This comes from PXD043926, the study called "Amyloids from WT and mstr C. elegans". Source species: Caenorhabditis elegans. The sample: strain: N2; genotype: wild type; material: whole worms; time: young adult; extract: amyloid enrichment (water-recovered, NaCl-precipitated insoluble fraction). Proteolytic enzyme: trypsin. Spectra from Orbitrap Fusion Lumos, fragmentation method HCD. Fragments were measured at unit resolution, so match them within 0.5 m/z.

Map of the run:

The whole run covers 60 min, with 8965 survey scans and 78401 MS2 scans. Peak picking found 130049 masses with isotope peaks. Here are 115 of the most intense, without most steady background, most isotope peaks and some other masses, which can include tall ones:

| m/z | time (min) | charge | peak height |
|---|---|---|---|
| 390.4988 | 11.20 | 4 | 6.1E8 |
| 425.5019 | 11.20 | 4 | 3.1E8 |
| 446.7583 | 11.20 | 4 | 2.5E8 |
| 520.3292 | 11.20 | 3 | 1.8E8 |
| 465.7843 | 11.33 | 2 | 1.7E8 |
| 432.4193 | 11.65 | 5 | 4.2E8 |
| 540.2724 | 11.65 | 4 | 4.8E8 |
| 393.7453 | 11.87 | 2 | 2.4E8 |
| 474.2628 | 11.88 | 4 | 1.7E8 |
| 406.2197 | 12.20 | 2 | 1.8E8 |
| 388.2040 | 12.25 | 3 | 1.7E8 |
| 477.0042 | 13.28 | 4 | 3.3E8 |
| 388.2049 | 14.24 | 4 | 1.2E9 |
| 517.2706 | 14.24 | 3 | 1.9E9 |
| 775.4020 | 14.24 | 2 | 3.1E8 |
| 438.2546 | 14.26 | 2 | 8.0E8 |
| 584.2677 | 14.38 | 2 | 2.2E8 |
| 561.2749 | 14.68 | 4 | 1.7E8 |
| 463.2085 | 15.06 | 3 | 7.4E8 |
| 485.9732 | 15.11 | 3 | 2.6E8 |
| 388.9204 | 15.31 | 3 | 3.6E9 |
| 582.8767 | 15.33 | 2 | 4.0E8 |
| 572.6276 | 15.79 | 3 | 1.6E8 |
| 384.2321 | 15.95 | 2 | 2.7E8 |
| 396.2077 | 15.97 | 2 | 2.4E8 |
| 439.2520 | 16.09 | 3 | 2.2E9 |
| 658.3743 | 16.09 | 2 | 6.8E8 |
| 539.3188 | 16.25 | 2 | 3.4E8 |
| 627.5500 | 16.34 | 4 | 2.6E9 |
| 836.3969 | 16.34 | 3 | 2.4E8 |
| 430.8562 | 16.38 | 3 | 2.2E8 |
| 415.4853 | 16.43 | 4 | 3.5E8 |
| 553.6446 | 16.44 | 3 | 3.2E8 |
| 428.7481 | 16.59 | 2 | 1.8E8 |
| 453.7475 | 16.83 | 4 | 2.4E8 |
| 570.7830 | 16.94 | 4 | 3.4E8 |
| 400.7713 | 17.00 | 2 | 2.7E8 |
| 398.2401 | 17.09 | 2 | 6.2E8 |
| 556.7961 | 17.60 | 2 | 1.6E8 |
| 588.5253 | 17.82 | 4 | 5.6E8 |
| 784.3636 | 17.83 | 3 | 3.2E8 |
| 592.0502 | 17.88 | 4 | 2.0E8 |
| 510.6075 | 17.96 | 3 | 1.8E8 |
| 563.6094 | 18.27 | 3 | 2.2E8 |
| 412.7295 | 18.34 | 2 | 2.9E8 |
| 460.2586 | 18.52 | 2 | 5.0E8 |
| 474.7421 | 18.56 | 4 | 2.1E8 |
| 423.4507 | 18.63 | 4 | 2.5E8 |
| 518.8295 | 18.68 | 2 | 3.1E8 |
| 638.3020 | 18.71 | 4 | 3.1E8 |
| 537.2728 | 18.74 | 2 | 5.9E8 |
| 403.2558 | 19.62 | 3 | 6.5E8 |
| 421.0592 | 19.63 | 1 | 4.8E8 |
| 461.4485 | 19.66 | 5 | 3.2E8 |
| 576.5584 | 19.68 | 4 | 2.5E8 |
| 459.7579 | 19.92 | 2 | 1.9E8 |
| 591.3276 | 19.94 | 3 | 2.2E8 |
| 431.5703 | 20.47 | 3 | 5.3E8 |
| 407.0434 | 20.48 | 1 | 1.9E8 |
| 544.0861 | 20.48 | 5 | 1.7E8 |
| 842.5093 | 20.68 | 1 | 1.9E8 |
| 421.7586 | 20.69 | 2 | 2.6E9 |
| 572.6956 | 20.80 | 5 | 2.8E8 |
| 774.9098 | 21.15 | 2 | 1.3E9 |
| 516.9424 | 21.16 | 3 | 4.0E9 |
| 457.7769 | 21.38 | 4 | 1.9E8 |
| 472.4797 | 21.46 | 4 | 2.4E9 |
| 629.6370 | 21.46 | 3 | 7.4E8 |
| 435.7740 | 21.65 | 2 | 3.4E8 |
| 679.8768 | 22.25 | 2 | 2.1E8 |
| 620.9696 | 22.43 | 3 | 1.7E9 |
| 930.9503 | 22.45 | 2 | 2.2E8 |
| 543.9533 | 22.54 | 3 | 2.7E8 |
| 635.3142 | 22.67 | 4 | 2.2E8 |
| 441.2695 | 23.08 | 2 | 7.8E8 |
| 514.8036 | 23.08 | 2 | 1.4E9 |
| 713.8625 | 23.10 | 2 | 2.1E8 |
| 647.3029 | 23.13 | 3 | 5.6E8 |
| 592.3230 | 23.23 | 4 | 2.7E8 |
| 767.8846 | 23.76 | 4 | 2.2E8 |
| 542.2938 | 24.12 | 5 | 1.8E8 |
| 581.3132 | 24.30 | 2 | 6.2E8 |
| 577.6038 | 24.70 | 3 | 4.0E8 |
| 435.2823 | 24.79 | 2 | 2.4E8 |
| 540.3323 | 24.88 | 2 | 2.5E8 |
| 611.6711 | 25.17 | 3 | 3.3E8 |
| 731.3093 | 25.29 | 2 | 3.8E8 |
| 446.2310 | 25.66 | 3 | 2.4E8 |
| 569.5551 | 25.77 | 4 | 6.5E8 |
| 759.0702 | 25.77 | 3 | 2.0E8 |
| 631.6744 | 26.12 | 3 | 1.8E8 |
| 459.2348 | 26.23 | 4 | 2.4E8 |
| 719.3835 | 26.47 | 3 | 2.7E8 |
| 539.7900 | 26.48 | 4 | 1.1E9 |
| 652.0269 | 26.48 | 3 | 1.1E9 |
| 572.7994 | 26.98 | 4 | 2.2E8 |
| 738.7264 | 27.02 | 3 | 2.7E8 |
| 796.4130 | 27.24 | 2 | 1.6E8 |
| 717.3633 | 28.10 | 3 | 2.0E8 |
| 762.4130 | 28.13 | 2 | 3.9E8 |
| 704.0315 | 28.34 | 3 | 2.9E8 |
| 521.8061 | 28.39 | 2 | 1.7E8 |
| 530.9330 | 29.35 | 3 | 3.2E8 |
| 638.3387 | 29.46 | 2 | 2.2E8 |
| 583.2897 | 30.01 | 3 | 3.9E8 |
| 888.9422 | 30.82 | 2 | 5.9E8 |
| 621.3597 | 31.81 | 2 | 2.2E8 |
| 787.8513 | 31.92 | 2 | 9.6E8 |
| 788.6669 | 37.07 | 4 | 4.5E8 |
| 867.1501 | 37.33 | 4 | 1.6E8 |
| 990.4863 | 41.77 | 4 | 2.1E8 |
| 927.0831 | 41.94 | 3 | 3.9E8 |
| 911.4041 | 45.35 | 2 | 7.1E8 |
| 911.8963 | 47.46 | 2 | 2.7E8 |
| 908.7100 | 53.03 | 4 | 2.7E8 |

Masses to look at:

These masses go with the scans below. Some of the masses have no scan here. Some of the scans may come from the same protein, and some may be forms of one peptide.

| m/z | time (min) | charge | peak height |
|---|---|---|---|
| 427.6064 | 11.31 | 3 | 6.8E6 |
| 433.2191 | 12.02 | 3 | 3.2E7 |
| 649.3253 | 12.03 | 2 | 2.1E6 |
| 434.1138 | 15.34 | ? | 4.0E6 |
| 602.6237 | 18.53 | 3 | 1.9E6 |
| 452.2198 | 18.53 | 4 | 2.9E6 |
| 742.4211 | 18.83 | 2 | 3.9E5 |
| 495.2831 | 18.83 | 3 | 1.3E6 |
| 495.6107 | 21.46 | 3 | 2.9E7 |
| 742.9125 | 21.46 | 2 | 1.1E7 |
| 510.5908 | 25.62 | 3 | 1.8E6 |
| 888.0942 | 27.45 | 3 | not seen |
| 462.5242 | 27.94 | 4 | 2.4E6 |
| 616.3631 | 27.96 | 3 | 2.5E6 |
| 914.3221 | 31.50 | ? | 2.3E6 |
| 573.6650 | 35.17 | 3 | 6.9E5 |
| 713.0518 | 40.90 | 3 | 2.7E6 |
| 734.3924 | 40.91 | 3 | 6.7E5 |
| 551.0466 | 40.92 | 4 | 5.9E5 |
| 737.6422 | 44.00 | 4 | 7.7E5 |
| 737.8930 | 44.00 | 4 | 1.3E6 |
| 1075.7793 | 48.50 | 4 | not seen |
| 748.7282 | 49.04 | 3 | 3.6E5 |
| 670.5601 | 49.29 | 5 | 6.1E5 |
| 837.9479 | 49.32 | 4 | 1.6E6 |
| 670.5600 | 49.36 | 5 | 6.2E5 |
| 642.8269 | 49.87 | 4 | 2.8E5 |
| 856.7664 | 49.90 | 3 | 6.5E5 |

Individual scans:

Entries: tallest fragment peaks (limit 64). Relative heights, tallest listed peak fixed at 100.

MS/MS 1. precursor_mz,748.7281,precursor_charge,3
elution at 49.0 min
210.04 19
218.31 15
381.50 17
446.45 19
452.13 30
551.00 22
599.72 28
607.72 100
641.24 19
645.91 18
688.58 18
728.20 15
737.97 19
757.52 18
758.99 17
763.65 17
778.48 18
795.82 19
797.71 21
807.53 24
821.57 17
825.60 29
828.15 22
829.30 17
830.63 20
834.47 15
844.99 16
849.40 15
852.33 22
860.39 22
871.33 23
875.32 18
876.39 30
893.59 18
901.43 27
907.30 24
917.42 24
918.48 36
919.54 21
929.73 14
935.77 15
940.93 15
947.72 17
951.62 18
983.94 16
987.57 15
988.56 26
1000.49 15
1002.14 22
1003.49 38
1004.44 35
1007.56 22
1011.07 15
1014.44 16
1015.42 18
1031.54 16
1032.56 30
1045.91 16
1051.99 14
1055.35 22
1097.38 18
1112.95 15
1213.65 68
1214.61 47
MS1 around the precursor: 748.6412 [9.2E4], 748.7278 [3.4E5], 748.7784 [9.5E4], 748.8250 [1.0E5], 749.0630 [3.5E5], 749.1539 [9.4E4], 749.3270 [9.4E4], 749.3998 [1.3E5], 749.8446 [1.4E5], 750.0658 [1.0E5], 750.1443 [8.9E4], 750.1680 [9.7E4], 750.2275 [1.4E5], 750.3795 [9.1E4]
Ranking: no confident match

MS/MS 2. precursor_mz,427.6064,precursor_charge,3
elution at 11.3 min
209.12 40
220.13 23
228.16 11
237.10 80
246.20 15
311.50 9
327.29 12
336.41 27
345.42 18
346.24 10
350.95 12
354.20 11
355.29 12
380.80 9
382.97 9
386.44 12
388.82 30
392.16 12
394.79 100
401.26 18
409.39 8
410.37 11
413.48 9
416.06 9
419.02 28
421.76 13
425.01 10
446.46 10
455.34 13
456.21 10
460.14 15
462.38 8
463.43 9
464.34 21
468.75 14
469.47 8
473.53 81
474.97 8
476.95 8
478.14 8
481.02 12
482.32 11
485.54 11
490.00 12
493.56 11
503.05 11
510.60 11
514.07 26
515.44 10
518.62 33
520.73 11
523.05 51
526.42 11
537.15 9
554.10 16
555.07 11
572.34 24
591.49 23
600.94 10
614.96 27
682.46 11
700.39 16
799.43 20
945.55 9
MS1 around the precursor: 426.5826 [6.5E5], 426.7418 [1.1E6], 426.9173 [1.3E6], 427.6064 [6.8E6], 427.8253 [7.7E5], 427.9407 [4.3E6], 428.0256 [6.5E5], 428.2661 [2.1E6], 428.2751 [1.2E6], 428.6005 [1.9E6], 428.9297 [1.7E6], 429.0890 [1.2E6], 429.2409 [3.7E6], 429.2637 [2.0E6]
Ranking:
#1 VHVSGTKVKVVK (secure)
Peaks accounted for:
- a2, 209.12
- b2, 237.10
- y2, 246.20
- y3-H2O, 327.29
- y3, 345.42
- y6++, 350.95
- b7++, 355.29
- y11+++, 394.79
- y7++, 401.26
- y4-H2O, 455.34
- b9++, 468.75
- y9++ or y4, 473.53
- b10++, 518.62
- y10++, 523.05
- y5, 572.34
- y11++, 591.49
- y6, 700.39
- y9, 945.55

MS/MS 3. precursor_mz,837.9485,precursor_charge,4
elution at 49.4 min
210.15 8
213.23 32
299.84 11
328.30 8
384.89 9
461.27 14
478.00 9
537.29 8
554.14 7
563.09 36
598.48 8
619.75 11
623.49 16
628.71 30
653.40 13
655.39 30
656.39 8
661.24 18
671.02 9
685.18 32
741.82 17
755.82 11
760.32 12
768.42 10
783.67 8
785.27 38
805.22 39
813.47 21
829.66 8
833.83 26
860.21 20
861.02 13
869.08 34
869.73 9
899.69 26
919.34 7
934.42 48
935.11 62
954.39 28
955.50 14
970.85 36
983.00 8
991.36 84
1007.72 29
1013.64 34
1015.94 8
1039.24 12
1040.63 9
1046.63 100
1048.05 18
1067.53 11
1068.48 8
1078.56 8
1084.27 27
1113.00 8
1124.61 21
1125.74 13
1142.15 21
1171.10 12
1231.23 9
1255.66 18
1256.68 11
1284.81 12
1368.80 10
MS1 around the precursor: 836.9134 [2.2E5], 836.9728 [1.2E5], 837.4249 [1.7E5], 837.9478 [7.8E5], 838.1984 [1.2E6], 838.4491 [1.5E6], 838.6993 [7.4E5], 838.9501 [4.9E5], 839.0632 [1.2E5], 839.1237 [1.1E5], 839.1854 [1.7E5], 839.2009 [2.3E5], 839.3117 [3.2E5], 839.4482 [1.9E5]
Ranking:
#1 VLVQNVKDLDMLLMQSYKYIGEIGHGVSAK (secure)
Peaks accounted for:
- b2, 213.23
- y6++, 299.84
- y7++, 328.30
- y8++, 384.89
- y5, 461.27
- y10++, 478.00
- b5-NH3 or y15+++, 537.29
- b10++, 563.09
- y17+++, 623.49
- b11++, 628.71
- b6, 653.40
- y7, 655.39
- y7 13C, 656.39
- y18+++, 661.24
- b12++, 685.18
- y8, 768.42
- y15++, 805.22
- parent-H2O++++, 833.83
- y16++, 869.08
- y24+++, 899.69
- y17++, 934.42
- y10, 954.39
- y10 13C, 955.50
- y26+++, 970.85
- y18++, 991.36
- y28+++, 1046.63
- y19++, 1048.05
- y11, 1067.53
- y11 13C, 1068.48
- y29+++, 1084.27
- y20++, 1113.00
- b10, 1124.61
- b10 13C, 1125.74
- b11, 1255.66
- b11 13C, 1256.68
- y23++, 1284.81
- b12, 1368.80

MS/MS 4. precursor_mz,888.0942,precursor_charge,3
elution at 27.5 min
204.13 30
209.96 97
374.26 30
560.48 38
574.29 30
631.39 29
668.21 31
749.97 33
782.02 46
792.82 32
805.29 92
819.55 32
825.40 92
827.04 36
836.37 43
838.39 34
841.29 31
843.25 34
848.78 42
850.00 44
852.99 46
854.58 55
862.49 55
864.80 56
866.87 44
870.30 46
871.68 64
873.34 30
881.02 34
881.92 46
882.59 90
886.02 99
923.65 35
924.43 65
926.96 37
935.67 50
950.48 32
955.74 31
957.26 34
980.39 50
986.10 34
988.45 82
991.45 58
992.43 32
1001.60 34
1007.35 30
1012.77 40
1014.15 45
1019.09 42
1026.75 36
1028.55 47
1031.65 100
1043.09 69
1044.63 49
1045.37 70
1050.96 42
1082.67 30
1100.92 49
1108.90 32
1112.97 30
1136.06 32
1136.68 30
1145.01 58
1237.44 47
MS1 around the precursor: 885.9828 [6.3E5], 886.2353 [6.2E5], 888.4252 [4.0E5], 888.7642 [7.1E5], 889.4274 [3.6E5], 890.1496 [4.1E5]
Ranking:
#1 TSNAAELKYFSDNTKWNMENLGK picked at isotope +1 (probable)
Peaks accounted for:
- y2, 204.13
- b4, 374.26
- y5 or y9++, 560.48
- b6, 574.29
- y11++, 668.21
- y7, 805.29
- b15++, 836.37
- parent-H2O+++, 881.92
- b17++, 986.10
- y16++, 988.45
- y8, 991.45
- y8 13C, 992.43
- y17++, 1044.63
- y18++, 1108.90
- y19++, 1145.01
- y21++, 1237.44

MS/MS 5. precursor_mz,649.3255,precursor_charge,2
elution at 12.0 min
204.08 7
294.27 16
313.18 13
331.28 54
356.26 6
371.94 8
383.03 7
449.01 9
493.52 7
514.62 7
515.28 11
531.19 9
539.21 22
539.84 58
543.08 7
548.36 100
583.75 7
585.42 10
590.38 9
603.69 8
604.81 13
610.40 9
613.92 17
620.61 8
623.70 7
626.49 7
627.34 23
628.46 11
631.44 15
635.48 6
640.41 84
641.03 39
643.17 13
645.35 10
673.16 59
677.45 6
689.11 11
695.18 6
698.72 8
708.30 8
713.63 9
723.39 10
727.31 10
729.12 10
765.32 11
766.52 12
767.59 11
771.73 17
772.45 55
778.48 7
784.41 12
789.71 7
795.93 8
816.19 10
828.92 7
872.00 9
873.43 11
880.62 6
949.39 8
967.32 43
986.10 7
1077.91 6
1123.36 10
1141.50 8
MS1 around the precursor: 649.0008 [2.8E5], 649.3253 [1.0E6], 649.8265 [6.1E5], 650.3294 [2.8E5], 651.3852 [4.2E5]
Ranking:
#1 AMPTIGHGSDRR (secure)
Peaks accounted for:
- y2-H2O, 313.18
- y2, 331.28
- b4-H2O, 383.03
- y4-H2O, 515.28
- y10++, 548.36
- y5, 590.38
- y11++, 613.92
- parent-H2O++, 640.41
- b7, 708.30
- y6, 727.31
- b8, 765.32
- y7, 784.41
- b10-H2O, 949.39
- b10, 967.32
- b11, 1123.36

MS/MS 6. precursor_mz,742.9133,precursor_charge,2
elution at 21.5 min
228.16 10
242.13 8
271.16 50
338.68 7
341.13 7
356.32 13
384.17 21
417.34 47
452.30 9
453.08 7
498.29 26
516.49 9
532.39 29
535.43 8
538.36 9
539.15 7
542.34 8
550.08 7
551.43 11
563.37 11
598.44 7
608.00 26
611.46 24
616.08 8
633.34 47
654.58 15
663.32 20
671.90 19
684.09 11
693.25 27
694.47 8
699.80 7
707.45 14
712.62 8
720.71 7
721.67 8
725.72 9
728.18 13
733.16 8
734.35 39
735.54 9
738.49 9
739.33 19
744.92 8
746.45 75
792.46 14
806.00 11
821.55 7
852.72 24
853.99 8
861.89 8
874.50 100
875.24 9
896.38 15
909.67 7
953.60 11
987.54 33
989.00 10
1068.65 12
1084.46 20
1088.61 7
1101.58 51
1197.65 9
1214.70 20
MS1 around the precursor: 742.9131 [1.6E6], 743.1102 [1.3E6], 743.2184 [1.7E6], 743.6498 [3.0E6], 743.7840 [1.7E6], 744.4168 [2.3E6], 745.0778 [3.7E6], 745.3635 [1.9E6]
Ranking:
#1 AAQLNIKLTN(+0.98)GNAR (secure)
Peaks accounted for:
- y2-H2O, 228.16
- b3, 271.16
- a4, 356.32
- b4, 384.17
- y4, 417.34
- b5, 498.29
- y5, 532.39
- y10-H2O++, 542.34
- y10++, 551.43
- b11++, 563.37
- y11++, 608.00
- b6, 611.46
- y6, 633.34
- y12++, 671.90
- y13++, 707.45
- parent-H2O++, 734.35
- b7, 739.33
- y7, 746.45
- y8, 874.50
- b9, 953.60
- y9, 987.54
- b10, 1068.65
- y10, 1101.58
- y11-NH3, 1197.65
- y11, 1214.70

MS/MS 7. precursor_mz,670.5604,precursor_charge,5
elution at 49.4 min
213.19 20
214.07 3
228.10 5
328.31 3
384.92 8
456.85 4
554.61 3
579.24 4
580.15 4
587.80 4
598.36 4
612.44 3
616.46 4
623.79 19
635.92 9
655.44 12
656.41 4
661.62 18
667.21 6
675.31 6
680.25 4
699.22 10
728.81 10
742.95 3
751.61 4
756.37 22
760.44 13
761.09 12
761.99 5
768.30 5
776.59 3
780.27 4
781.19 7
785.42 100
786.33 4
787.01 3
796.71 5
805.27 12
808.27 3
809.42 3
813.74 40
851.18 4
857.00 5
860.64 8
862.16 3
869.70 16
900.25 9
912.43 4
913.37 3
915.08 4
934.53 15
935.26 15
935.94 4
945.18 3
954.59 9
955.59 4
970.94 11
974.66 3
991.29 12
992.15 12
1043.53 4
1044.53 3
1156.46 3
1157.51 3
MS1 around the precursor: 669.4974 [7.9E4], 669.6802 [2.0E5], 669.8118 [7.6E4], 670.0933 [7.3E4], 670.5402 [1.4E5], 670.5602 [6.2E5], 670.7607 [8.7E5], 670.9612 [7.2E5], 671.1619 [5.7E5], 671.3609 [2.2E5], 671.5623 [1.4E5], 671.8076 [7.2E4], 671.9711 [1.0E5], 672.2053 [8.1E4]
The same neutral mass as scan 3, at another charge and at about the same time. Recurring here: that scan's b2, y7, y10, y15++, y17++, y17+++, y18++ and y26+++.
Ranking:
#1 VLVQNVKDLDMLLMQSYKYIGEIGHGVSAK (secure)
Peaks accounted for:
- b2, 213.19
- y6, 598.36
- y17+++, 623.79
- y7, 655.44
- y7 13C, 656.41
- y15++, 805.27
- y17++, 934.53
- y10, 954.59
- y10 13C, 955.59
- y26+++, 970.94
- y18++, 991.29

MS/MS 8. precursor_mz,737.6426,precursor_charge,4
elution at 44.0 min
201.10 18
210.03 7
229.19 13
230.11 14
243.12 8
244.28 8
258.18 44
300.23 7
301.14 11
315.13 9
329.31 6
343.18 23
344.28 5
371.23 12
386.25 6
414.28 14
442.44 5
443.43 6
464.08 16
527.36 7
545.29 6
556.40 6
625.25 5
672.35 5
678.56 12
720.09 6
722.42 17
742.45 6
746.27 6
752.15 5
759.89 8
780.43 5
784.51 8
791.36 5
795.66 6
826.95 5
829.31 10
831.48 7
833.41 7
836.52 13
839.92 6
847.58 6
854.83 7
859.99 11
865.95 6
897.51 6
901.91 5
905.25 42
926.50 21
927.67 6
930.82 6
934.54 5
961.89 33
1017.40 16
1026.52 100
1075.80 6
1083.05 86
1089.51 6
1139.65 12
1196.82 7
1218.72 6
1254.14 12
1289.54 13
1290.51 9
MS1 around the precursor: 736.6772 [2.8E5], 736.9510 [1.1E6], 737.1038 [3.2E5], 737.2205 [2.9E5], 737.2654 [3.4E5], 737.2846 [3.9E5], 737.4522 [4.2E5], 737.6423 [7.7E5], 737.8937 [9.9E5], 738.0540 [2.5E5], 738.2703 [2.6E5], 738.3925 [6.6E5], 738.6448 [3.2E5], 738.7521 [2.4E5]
Ranking:
#1 AADLADNLIEIDLYKAEYPSWIKAPK (secure)
Peaks accounted for:
- a3, 230.11
- y2, 244.28
- b3, 258.18
- y3, 315.13
- a4, 343.18
- b4, 371.23
- a5, 414.28
- y4, 443.43
- y8++, 464.08
- y9++, 545.29
- y5, 556.40
- y18+++, 722.42
- y6, 742.45
- b8, 784.51
- y7, 829.31
- y14++, 847.58
- y22+++, 859.99
- b9, 897.51
- y15++, 905.25
- y8, 926.50
- y8 13C, 927.67
- y16++, 961.89
- y17-H2O++ or y17-NH3++, 1017.40
- b10 or y17++, 1026.52
- y18++, 1083.05
- y9, 1089.51
- b11, 1139.65
- y10, 1218.72
- y21++, 1254.14
- y11 or y22++, 1289.54

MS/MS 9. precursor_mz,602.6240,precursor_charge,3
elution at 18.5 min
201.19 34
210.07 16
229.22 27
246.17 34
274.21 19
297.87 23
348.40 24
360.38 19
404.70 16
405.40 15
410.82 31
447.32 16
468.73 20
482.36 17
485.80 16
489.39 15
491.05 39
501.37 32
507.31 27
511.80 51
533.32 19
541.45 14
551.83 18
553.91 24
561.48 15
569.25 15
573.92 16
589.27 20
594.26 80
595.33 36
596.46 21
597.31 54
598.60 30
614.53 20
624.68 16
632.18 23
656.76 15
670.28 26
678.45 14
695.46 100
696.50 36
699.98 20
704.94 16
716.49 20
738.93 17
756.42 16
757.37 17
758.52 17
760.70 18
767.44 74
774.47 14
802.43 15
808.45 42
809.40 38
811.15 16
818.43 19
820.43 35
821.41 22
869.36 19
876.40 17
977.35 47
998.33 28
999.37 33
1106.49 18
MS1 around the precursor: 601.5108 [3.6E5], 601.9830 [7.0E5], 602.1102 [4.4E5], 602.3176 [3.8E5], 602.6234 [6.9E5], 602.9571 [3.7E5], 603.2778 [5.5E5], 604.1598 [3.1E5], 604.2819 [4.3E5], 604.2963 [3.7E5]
Ranking:
#1 SWGHEGNTELTSFGKR (secure)
Peaks accounted for:
- a2, 246.17
- b2, 274.21
- y5++, 297.87
- y6++, 348.40
- y3, 360.38
- y7++, 404.70
- y4, 507.31
- y14+++, 511.80
- a5, 569.25
- y15+++, 573.92
- y5, 594.26
- y5 13C, 595.33
- b5, 597.31
- y12++, 670.28
- y6-NH3, 678.45
- y6, 695.46
- y6 13C, 696.50
- y7, 808.45
- b8, 869.36
- b9, 998.33

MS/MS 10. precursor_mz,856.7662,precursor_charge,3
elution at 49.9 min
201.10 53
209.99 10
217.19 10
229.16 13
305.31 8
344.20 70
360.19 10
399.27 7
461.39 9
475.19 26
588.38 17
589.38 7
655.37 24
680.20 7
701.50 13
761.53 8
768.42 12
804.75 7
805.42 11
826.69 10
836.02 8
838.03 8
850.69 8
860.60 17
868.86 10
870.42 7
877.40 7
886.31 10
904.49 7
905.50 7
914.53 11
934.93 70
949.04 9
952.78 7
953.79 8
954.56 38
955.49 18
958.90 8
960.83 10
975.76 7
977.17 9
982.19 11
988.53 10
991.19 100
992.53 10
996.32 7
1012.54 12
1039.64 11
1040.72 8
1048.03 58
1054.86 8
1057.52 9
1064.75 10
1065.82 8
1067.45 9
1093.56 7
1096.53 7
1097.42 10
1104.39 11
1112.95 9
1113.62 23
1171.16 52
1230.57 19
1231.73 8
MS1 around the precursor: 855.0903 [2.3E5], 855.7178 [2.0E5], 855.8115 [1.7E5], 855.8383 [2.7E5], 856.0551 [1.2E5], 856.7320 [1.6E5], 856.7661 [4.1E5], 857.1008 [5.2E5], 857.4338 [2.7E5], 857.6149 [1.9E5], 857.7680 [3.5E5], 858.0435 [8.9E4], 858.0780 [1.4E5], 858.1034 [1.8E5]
Relative to scan 3, this peptide measures about 780.49 Da lighter. The peaks in common include that scan's y5, y7, y8, y10, y15++, y16++, y18++ and y19++. Moved by the same mass: scan 3's b10 to 344.20 (b3 here), b11 to 475.19 (b4 here), b12 to 588.38 (b5 here).
Ranking:
#1 DLDMLLMQSYKYIGEIGHGVSAK (secure)
Peaks accounted for:
- a2, 201.10
- b2, 229.16
- y3, 305.31
- b3, 344.20
- y5, 461.39
- b4, 475.19
- b5, 588.38
- b5 13C, 589.38
- y7, 655.37
- y13++, 680.20
- b6, 701.50
- y14++, 761.53
- y8, 768.42
- y15++, 805.42
- y16++, 868.86
- y17++, 934.93
- y10, 954.56
- y10 13C, 955.49
- b17-H2O++, 977.17
- y18-H2O++, 982.19
- y18++, 991.19
- y19++, 1048.03
- b18++, 1054.86
- y12, 1230.57
- y12 13C, 1231.73

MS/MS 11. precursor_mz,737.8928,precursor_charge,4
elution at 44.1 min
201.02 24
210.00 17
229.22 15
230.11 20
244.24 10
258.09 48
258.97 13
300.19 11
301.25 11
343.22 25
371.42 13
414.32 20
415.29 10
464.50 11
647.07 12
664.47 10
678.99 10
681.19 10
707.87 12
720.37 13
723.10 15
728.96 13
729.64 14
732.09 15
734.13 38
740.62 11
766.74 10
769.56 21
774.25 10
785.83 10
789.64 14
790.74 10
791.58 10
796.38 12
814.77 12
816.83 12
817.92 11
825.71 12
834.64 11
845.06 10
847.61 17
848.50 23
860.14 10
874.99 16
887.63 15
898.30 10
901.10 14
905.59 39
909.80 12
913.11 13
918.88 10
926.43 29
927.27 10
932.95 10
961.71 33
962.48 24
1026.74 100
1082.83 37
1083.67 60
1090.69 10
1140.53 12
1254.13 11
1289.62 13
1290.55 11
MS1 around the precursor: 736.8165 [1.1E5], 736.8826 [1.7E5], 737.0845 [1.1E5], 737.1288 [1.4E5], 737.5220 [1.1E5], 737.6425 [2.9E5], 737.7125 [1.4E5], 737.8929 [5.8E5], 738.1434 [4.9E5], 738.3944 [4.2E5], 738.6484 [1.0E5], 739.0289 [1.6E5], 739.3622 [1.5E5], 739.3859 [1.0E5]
Ranking:
#1 AADLADNLIEIDLYKAEYPSWIKAPK picked at isotope +1 (probable)
Peaks accounted for:
- a3, 230.11
- y2, 244.24
- b3, 258.09
- y14++, 847.61
- y8, 926.43
- y8 13C, 927.27
- y16++, 961.71
- y18++, 1082.83
- y21++, 1254.13
- y11, 1289.62
- y11 13C, 1290.55

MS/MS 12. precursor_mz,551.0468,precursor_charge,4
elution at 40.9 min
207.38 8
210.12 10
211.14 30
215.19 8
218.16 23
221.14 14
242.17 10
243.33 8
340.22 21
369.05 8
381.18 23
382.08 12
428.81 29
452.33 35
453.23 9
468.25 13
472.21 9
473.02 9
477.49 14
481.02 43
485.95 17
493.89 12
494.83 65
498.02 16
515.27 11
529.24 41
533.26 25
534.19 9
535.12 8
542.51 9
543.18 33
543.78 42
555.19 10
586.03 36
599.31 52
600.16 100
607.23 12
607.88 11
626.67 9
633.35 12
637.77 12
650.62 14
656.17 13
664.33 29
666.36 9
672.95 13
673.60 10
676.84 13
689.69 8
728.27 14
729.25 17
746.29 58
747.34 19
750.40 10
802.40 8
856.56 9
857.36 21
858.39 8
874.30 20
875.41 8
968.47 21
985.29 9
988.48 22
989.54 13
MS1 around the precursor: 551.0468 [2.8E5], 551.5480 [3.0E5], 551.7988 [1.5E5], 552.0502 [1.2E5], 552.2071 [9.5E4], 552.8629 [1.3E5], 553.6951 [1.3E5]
Ranking:
#1 KLADKDGFIPLEQFFAYAK (secure)
Peaks accounted for:
- y2, 218.16
- b2, 242.17
- y3, 381.18
- y4, 452.33
- y4 13C, 453.23
- b9-H2O++ or b13+++, 485.95
- b9++, 494.83
- b10++, 543.78
- y5, 599.31
- b11++, 600.16
- y10++, 607.23
- b12++ or y11++, 664.33
- y6, 746.29
- y6 13C, 747.34
- b14++, 802.40
- y7-NH3 or b8-H2O, 857.36
- y7, 874.30
- b9, 988.48
- b9 13C, 989.54

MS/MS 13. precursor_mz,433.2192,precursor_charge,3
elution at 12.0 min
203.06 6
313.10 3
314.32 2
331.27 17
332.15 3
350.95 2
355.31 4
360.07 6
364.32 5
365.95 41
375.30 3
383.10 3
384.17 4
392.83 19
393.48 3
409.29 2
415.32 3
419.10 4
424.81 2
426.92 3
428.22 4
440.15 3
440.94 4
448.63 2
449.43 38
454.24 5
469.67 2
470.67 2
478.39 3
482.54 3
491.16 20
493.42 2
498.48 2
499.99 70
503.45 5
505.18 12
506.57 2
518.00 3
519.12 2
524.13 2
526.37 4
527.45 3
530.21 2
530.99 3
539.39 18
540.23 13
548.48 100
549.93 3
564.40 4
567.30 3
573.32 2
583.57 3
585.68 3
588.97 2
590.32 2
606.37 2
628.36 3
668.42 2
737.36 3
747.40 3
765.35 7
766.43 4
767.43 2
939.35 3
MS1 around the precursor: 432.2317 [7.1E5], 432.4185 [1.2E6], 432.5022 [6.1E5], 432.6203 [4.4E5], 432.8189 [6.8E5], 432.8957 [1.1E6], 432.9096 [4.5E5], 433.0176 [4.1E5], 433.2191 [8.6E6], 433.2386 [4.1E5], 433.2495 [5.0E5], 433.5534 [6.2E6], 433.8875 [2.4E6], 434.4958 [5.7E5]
Same neutral mass as scan 5, in a different charge state and at about the same time. The peaks in common include that scan's b8, y2, y5 and y10++.
Ranking:
#1 AMPTIGHGSDRR (secure)
Peaks accounted for:
- b2, 203.06
- y2, 331.27
- y10+++, 365.95
- y7++, 392.83
- y8++, 449.43
- y9-H2O++ or y9-NH3++, 491.16
- y9++, 499.99
- y10-H2O++, 539.39
- y10++, 548.48
- y5, 590.32
- b8, 765.35
- b8 13C, 766.43

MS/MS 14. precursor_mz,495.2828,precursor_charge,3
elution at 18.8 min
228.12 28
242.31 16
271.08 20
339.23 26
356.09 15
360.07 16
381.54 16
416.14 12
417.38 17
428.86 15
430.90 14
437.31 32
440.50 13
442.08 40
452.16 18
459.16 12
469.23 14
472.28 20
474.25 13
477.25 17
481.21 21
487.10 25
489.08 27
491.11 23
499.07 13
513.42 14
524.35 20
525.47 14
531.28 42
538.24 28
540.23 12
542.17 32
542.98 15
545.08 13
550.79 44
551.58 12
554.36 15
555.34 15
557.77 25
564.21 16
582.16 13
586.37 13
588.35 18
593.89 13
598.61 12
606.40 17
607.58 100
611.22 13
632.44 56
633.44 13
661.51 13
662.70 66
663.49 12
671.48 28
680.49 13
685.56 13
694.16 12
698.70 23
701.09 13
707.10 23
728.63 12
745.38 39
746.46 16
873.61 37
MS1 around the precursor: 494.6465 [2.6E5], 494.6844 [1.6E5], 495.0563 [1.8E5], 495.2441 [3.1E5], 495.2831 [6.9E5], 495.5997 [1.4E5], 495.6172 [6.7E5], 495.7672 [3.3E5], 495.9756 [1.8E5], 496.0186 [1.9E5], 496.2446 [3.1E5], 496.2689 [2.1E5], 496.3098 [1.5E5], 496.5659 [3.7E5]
Compared with scan 6, the neutral mass is about 0.99 Da lighter. Recurring here: scan 6's b3, y4, y11++, y12++ and y13++.
Ranking:
#1 AAQLNIKLTNGNAR (secure)
Peaks accounted for:
- y2-H2O, 228.12
- b3, 271.08
- y3, 360.07
- y4, 417.38
- y8++, 437.31
- b9++, 477.25
- b5-NH3, 481.21
- y5, 531.28
- y10++, 550.79
- y11++, 607.58
- y6, 632.44
- y6 13C, 633.44
- y12++, 671.48
- y13++, 707.10
- y7, 745.38
- y7 13C, 746.46
- y8, 873.61

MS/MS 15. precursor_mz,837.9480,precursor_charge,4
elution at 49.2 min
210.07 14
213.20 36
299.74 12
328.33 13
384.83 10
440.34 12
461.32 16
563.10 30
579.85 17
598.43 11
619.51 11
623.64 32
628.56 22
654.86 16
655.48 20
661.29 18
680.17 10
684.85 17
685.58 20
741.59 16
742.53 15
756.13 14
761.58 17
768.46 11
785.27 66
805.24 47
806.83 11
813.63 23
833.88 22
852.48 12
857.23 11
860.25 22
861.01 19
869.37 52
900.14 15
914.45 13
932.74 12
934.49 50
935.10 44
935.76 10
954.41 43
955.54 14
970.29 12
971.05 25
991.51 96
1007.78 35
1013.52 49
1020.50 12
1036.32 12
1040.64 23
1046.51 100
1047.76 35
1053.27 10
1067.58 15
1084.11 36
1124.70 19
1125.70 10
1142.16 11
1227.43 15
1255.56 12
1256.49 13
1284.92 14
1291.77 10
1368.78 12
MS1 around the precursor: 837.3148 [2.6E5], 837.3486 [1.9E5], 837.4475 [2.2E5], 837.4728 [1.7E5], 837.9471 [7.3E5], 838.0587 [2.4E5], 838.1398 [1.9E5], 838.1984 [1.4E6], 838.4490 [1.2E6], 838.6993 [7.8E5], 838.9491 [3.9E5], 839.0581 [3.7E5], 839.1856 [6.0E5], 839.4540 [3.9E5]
Same precursor as scan 3 and at about the same time. Shared peaks include scan 3's y16++, y17++, y17+++, y18++, y18+++, y23++, y28+++ and y29+++.
Ranking:
#1 VLVQNVKDLDMLLMQSYKYIGEIGHGVSAK (secure)
Peaks accounted for:
- b2, 213.20
- y6++, 299.74
- y7++, 328.33
- y8++, 384.83
- b4, 440.34
- y5, 461.32
- b10++, 563.10
- y16+++, 579.85
- y6, 598.43
- y17+++, 623.64
- b11++, 628.56
- y7, 655.48
- y18+++, 661.29
- y13++, 680.17
- b12++, 684.85
- b13++, 741.59
- y14++ or b19+++, 761.58
- y8, 768.46
- y15++, 805.24
- parent-H2O++++, 833.88
- y16++, 869.37
- b16++, 914.45
- y25+++, 932.74
- y17++, 934.49
- y10, 954.41
- y10 13C, 955.54
- y18++, 991.51
- y27+++, 1013.52
- y28+++, 1046.51
- y11, 1067.58
- y29+++, 1084.11
- b10, 1124.70
- b10 13C, 1125.70
- y22++, 1227.43
- b11, 1255.56
- y23++, 1284.92
- b12, 1368.78

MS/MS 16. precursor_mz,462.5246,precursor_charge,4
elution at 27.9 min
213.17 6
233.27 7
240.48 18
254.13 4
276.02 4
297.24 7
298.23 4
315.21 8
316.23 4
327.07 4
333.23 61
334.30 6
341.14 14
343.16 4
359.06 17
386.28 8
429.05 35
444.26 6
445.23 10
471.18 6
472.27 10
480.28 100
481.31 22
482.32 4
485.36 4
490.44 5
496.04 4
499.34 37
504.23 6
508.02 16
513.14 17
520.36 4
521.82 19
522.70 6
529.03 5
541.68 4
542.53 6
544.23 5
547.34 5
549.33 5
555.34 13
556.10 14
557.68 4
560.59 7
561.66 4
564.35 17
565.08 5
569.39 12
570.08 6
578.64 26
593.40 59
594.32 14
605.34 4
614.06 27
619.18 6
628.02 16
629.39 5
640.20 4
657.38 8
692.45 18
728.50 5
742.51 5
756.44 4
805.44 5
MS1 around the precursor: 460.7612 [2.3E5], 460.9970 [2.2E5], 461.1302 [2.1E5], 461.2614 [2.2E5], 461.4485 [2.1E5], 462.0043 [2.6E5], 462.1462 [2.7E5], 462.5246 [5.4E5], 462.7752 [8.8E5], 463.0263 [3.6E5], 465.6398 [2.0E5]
Ranking:
#1 KSVAIDKNSVLVLFGTR (secure)
Peaks accounted for:
- b3 or y3-H2O, 315.21
- y3, 333.23
- b4, 386.28
- b8++, 429.05
- b9++, 472.27
- y4, 480.28
- b5, 499.34
- b10++, 521.82
- b11-H2O++, 569.39
- b11++, 578.64
- y5, 593.40
- y5 13C, 594.32
- b12++, 628.02
- y6, 692.45
- b7, 742.51
- y7, 805.44

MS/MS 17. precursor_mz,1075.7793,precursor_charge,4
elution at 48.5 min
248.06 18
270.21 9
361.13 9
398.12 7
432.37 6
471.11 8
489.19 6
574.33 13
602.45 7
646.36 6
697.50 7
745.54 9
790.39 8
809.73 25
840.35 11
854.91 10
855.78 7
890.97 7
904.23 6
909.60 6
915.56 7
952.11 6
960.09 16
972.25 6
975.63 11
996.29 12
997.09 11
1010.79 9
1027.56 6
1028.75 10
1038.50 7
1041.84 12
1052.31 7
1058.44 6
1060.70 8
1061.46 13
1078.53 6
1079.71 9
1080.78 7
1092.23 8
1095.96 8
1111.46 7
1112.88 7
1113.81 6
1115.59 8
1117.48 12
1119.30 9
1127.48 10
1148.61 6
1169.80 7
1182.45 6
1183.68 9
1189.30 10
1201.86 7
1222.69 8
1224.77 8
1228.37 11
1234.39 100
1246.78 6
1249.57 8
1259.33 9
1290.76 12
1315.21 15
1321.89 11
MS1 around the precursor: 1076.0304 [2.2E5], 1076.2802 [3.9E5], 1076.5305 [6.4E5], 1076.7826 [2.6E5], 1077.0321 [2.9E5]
Ranking:
#1 SC(+57.02)IAGLPPVEEHMTFNPNADEPLYPAEEIYGIVGSNLKK (probable)
Peaks accounted for:
- b2, 248.06
- b3, 361.13
- b4, 432.37
- b5-H2O, 471.11
- b5, 489.19
- a6, 574.33
- b6, 602.45
- y6, 646.36
- y7, 745.54
- y15++, 809.73
- y16++, 890.97
- y9, 915.56
- y18++, 996.29
- y10, 1078.53
- y23++, 1259.33
- b12 or y35+++, 1290.76

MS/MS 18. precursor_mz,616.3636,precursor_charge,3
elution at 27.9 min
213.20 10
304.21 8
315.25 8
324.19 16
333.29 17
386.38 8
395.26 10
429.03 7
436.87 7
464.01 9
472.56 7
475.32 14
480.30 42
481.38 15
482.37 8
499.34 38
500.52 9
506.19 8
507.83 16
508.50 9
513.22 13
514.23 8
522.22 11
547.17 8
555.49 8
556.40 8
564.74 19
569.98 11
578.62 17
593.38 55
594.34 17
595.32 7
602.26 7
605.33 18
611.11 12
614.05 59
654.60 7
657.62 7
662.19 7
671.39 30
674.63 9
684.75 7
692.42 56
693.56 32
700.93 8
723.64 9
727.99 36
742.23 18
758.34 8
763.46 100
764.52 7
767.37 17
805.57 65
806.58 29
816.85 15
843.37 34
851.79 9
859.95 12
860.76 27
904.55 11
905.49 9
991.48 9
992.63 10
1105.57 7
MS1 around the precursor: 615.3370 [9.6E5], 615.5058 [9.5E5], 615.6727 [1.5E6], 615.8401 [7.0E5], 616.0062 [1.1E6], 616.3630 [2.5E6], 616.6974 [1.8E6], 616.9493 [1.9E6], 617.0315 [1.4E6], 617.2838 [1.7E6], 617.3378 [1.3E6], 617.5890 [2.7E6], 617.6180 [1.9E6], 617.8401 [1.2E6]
Same neutral mass as scan 16, at another charge and at about the same time. Recurring here: that scan's b9++, b10++, b11++, y3, y4, y5, y6 and y7.
Ranking:
#1 KSVAIDKNSVLVLFGTR (secure)
Peaks accounted for:
- b3, 315.25
- y3, 333.29
- b8++, 429.03
- b9++, 472.56
- y4, 480.30
- b5, 499.34
- b5 13C, 500.52
- b10++, 522.22
- b11++, 578.62
- y5, 593.38
- y5 13C, 594.34
- y6, 692.42
- y6 13C, 693.56
- y14++, 767.37
- y7, 805.57
- y7 13C, 806.58
- y15++, 816.85
- y16++, 859.95
- y8, 904.55
- y9, 991.48
- y10, 1105.57

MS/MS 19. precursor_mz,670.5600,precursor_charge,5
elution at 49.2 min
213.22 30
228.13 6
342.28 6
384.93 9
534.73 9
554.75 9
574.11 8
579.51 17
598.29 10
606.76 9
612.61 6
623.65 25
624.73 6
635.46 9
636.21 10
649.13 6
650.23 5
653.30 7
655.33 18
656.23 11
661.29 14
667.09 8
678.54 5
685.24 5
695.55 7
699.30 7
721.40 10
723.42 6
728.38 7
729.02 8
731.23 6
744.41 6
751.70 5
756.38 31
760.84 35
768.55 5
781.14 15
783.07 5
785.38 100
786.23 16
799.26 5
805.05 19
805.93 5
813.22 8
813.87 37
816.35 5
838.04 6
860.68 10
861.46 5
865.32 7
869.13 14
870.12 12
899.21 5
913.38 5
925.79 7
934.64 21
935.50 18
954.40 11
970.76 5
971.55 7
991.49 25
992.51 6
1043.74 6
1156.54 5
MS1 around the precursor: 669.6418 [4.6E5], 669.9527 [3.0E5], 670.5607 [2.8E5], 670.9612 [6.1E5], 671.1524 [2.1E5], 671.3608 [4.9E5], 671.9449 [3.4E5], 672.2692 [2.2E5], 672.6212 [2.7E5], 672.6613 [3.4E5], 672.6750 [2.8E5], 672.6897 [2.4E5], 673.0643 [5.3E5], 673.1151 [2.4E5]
Same neutral mass as scan 15, at another charge and at about the same time. Recurring here: scan 15's y8, y8++, y10, y15++, y16++, y17++, y17+++ and y18+++.
Ranking:
#1 VLVQNVKDLDMLLMQSYKYIGEIGHGVSAK (probable)
Peaks accounted for:
- b2, 213.22
- y8++, 384.93
- y6, 598.29
- y17+++, 623.65
- b6-H2O, 635.46
- b6-NH3, 636.21
- b6, 653.30
- y7, 655.33
- y18+++, 661.29
- parent-H2O^5, 667.09
- y8, 768.55
- y15++, 805.05
- y16++, 869.13
- y17++, 934.64
- y10, 954.40
- b9-H2O or y18++, 991.49

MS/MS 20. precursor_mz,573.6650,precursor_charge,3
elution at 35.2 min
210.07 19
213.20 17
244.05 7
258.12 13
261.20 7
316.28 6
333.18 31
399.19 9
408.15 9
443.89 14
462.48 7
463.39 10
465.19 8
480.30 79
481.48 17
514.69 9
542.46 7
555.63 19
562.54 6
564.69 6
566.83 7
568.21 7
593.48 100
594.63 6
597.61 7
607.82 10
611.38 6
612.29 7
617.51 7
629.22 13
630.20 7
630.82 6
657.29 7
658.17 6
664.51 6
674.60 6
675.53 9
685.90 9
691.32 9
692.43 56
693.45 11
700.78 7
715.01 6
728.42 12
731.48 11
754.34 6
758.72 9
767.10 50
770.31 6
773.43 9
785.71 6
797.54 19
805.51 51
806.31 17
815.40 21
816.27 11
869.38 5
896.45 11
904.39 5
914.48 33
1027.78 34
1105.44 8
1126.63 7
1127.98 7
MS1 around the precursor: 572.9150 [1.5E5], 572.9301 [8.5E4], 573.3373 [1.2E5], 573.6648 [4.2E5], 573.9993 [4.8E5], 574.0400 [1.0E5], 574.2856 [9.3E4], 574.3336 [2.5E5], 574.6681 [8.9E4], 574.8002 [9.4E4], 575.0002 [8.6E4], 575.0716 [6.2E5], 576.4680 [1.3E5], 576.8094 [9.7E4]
Compared with scan 18, this peptide measures about 128.10 Da lighter. Shared peaks include scan 18's y3, y4, y5, y6, y7 and y14++. Moved by the same mass, divided by the ion's charge: scan 18's b9++ to 408.15 (b8++ here), b11++ to 514.69 (b10++ here).
Ranking:
#1 SVAIDKNSVLVLFGTR (secure)
Peaks accounted for:
- b3, 258.12
- y3, 333.18
- b8-H2O++, 399.19
- b8++, 408.15
- y8-H2O++, 443.89
- y4, 480.30
- y4 13C, 481.48
- b10++, 514.69
- y5, 593.48
- y5 13C, 594.63
- b12-H2O++, 611.38
- y11++, 617.51
- y6, 692.43
- y6 13C, 693.45
- b7, 728.42
- y13++, 731.48
- y14++, 767.10
- b15++, 773.43
- y7, 805.51
- y7 13C, 806.31
- b8, 815.40
- b8 13C, 816.27
- b9-H2O, 896.45
- b9, 914.48
- b10, 1027.78
- b11, 1126.63

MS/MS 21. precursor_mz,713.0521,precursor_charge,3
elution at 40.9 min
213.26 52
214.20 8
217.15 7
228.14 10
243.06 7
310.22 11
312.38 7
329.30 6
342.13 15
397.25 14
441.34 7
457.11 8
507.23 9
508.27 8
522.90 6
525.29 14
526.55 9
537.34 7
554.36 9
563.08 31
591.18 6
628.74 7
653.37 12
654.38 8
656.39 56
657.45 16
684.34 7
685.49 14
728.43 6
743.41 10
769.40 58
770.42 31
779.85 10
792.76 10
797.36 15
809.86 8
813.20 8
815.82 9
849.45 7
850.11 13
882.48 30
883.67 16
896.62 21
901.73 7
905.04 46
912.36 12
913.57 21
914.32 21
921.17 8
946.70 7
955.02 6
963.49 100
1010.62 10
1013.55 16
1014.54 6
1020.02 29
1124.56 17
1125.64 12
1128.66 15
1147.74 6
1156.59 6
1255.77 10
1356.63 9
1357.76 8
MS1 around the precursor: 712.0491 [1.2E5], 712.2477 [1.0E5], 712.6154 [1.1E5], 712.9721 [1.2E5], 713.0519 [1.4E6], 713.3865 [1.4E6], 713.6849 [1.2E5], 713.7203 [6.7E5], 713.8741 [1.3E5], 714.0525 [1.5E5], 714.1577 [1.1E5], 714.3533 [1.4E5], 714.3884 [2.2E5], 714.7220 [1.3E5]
Against scan 15, the neutral mass is about 1211.63 Da lighter. Shared peaks include scan 15's b2, b10, b10++ and b11.
Ranking:
#1 VLVQNVKDLDMLLMQSYK (secure)
Peaks accounted for:
- b2, 213.26
- y2, 310.22
- b3, 312.38
- y3, 397.25
- y4-H2O or y8++, 507.23
- y4, 525.29
- b5-NH3, 537.34
- b5, 554.36
- b10++, 563.08
- b6, 653.37
- y5, 656.39
- y5 13C, 657.45
- y6, 769.40
- y6 13C, 770.42
- y13++, 792.76
- y14++, 849.45
- y7, 882.48
- y7 13C, 883.67
- b8, 896.62
- y15++, 913.57
- y16++, 963.49
- y17-H2O++, 1010.62
- y8, 1013.55
- y8 13C, 1014.54
- y17++, 1020.02
- b10, 1124.56
- b10 13C, 1125.64
- y9, 1128.66
- b11, 1255.77
- y11, 1356.63
- y11 13C, 1357.76

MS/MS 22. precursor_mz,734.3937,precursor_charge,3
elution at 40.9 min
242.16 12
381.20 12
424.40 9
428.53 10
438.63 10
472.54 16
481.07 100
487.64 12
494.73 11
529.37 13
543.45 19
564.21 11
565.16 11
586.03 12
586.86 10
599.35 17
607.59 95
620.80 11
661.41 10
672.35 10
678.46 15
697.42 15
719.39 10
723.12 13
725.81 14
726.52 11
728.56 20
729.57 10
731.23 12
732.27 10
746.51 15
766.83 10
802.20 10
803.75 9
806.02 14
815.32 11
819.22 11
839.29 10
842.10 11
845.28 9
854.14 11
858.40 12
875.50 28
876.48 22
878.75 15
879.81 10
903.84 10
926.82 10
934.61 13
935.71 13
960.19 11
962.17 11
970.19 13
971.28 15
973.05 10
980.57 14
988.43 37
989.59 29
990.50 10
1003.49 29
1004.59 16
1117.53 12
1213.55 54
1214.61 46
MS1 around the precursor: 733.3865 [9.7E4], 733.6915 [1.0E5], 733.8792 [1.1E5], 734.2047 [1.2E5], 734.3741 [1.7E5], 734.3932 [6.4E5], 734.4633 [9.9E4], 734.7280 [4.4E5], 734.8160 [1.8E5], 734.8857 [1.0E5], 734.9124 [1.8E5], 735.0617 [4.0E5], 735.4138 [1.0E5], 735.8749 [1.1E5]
Same neutral mass as scan 12, in a different charge state and at about the same time. Recurring here: that scan's b9, b9++, b10++, b14++, y3, y5, y6 and y10++.
Ranking:
#1 KLADKDGFIPLEQFFAYAK (secure)
Peaks accounted for:
- b2, 242.16
- y3, 381.20
- b9++, 494.73
- b10++, 543.45
- y5, 599.35
- y10++, 607.59
- y6, 746.51
- b14++, 802.20
- b8-NH3, 858.40
- b8 or b15++, 875.50
- y17++, 980.57
- b9, 988.43
- b9 13C, 989.59
- y8, 1003.49
- y8 13C, 1004.59
- y10, 1213.55
- y10 13C, 1214.61

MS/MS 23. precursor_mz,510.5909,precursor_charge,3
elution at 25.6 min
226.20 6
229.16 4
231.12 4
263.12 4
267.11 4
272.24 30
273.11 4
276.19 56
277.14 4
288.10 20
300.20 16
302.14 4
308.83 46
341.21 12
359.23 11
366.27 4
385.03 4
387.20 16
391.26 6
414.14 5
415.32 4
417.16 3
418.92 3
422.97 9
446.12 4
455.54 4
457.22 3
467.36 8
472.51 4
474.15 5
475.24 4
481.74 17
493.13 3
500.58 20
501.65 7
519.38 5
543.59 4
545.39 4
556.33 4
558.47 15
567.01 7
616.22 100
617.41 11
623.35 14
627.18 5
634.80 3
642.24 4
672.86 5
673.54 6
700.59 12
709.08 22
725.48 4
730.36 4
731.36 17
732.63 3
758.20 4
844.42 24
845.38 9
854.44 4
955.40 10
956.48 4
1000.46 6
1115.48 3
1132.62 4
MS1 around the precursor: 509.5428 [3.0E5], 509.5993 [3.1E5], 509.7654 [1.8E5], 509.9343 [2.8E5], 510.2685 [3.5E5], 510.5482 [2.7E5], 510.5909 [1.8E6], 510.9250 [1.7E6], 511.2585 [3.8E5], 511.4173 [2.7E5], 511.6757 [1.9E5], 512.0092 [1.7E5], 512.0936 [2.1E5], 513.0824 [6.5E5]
Ranking:
#1 LWDDGVIDPKDTR (secure)
Peaks accounted for:
- a2, 272.24
- y2, 276.19
- b2, 300.20
- y5++, 308.83
- y6++, 366.27
- a3, 387.20
- y7++, 422.97
- y9++, 500.58
- y4, 519.38
- y10++, 558.47
- y5 or y11++, 616.22
- y12++, 709.08
- y6, 731.36
- y7, 844.42
- y7 13C, 845.38
- y9, 1000.46
- y10, 1115.48

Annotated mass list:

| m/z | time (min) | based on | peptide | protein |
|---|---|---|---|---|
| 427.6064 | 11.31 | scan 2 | VHVSGTKVKVVK | rpl-32 |
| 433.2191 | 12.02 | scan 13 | AMPTIGHGSDRR | rpl-32 |
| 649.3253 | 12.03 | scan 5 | AMPTIGHGSDRR | rpl-32 |
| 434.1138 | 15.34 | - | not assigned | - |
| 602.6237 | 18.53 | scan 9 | SWGHEGNTELTSFGKR | acp-6 |
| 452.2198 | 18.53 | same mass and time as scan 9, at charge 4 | SWGHEGNTELTSFGKR | acp-6 |
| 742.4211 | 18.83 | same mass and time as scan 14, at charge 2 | AAQLNIKLTNGNAR | rpl-32 |
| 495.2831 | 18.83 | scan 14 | AAQLNIKLTNGNAR | rpl-32 |
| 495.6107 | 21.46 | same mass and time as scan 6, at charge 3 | AAQLNIKLTN(+0.98)GNAR | rpl-32 |
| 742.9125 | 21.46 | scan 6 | AAQLNIKLTN(+0.98)GNAR | rpl-32 |
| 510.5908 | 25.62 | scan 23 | LWDDGVIDPKDTR | mccc-2 |
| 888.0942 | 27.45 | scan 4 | TSNAAELKYFSDNTKWNMENLGK picked at isotope +1 | acp-6 |
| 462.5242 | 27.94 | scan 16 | KSVAIDKNSVLVLFGTR | acp-6 |
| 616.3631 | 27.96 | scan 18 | KSVAIDKNSVLVLFGTR | acp-6 |
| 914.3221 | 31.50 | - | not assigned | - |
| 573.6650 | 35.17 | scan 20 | SVAIDKNSVLVLFGTR | acp-6 |
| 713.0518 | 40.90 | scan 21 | VLVQNVKDLDMLLMQSYK | rpl-32 |
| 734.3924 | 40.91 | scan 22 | KLADKDGFIPLEQFFAYAK | acp-6 |
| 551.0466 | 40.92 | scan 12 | KLADKDGFIPLEQFFAYAK | acp-6 |
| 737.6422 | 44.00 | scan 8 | AADLADNLIEIDLYKAEYPSWIKAPK | acp-6 |
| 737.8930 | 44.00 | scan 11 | AADLADNLIEIDLYKAEYPSWIKAPK picked at isotope +1 | acp-6 |
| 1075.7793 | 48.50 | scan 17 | SC(+57.02)IAGLPPVEEHMTFNPNADEPLYPAEEIYGIVGSNLKK | mccc-2 |
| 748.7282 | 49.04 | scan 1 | not assigned | - |
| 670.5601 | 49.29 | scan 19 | VLVQNVKDLDMLLMQSYKYIGEIGHGVSAK | rpl-32 |
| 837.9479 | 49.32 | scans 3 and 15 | VLVQNVKDLDMLLMQSYKYIGEIGHGVSAK | rpl-32 |
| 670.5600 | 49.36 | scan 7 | VLVQNVKDLDMLLMQSYKYIGEIGHGVSAK | rpl-32 |
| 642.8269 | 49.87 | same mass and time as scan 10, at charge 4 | DLDMLLMQSYKYIGEIGHGVSAK | rpl-32 |
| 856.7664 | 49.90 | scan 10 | DLDMLLMQSYKYIGEIGHGVSAK | rpl-32 |

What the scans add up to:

- Scans 2, 3, 5, 6, 7, 10, 13, 14, 15, 19 and 21: 6 peptides of 60S ribosomal protein L32 (rpl-32, Q22716). These scans cover residues 2-13, 53-64, 76-105 and 114-127 of its 134 residues.
- Scans 4, 8, 9, 11, 12, 16, 18, 20 and 22: 6 peptides of Histidine phosphatase family protein (acp-6, Q9GUF2). These scans cover residues 22-38, 54-69, 176-224 and 349-367 of its 381 residues.
- Scans 17 and 23: 2 peptides of Probable methylcrotonoyl-CoA carboxylase beta chain, mitochondrial (mccc-2, P34385). These scans cover residues 334-372 and 571-583 of its 608 residues.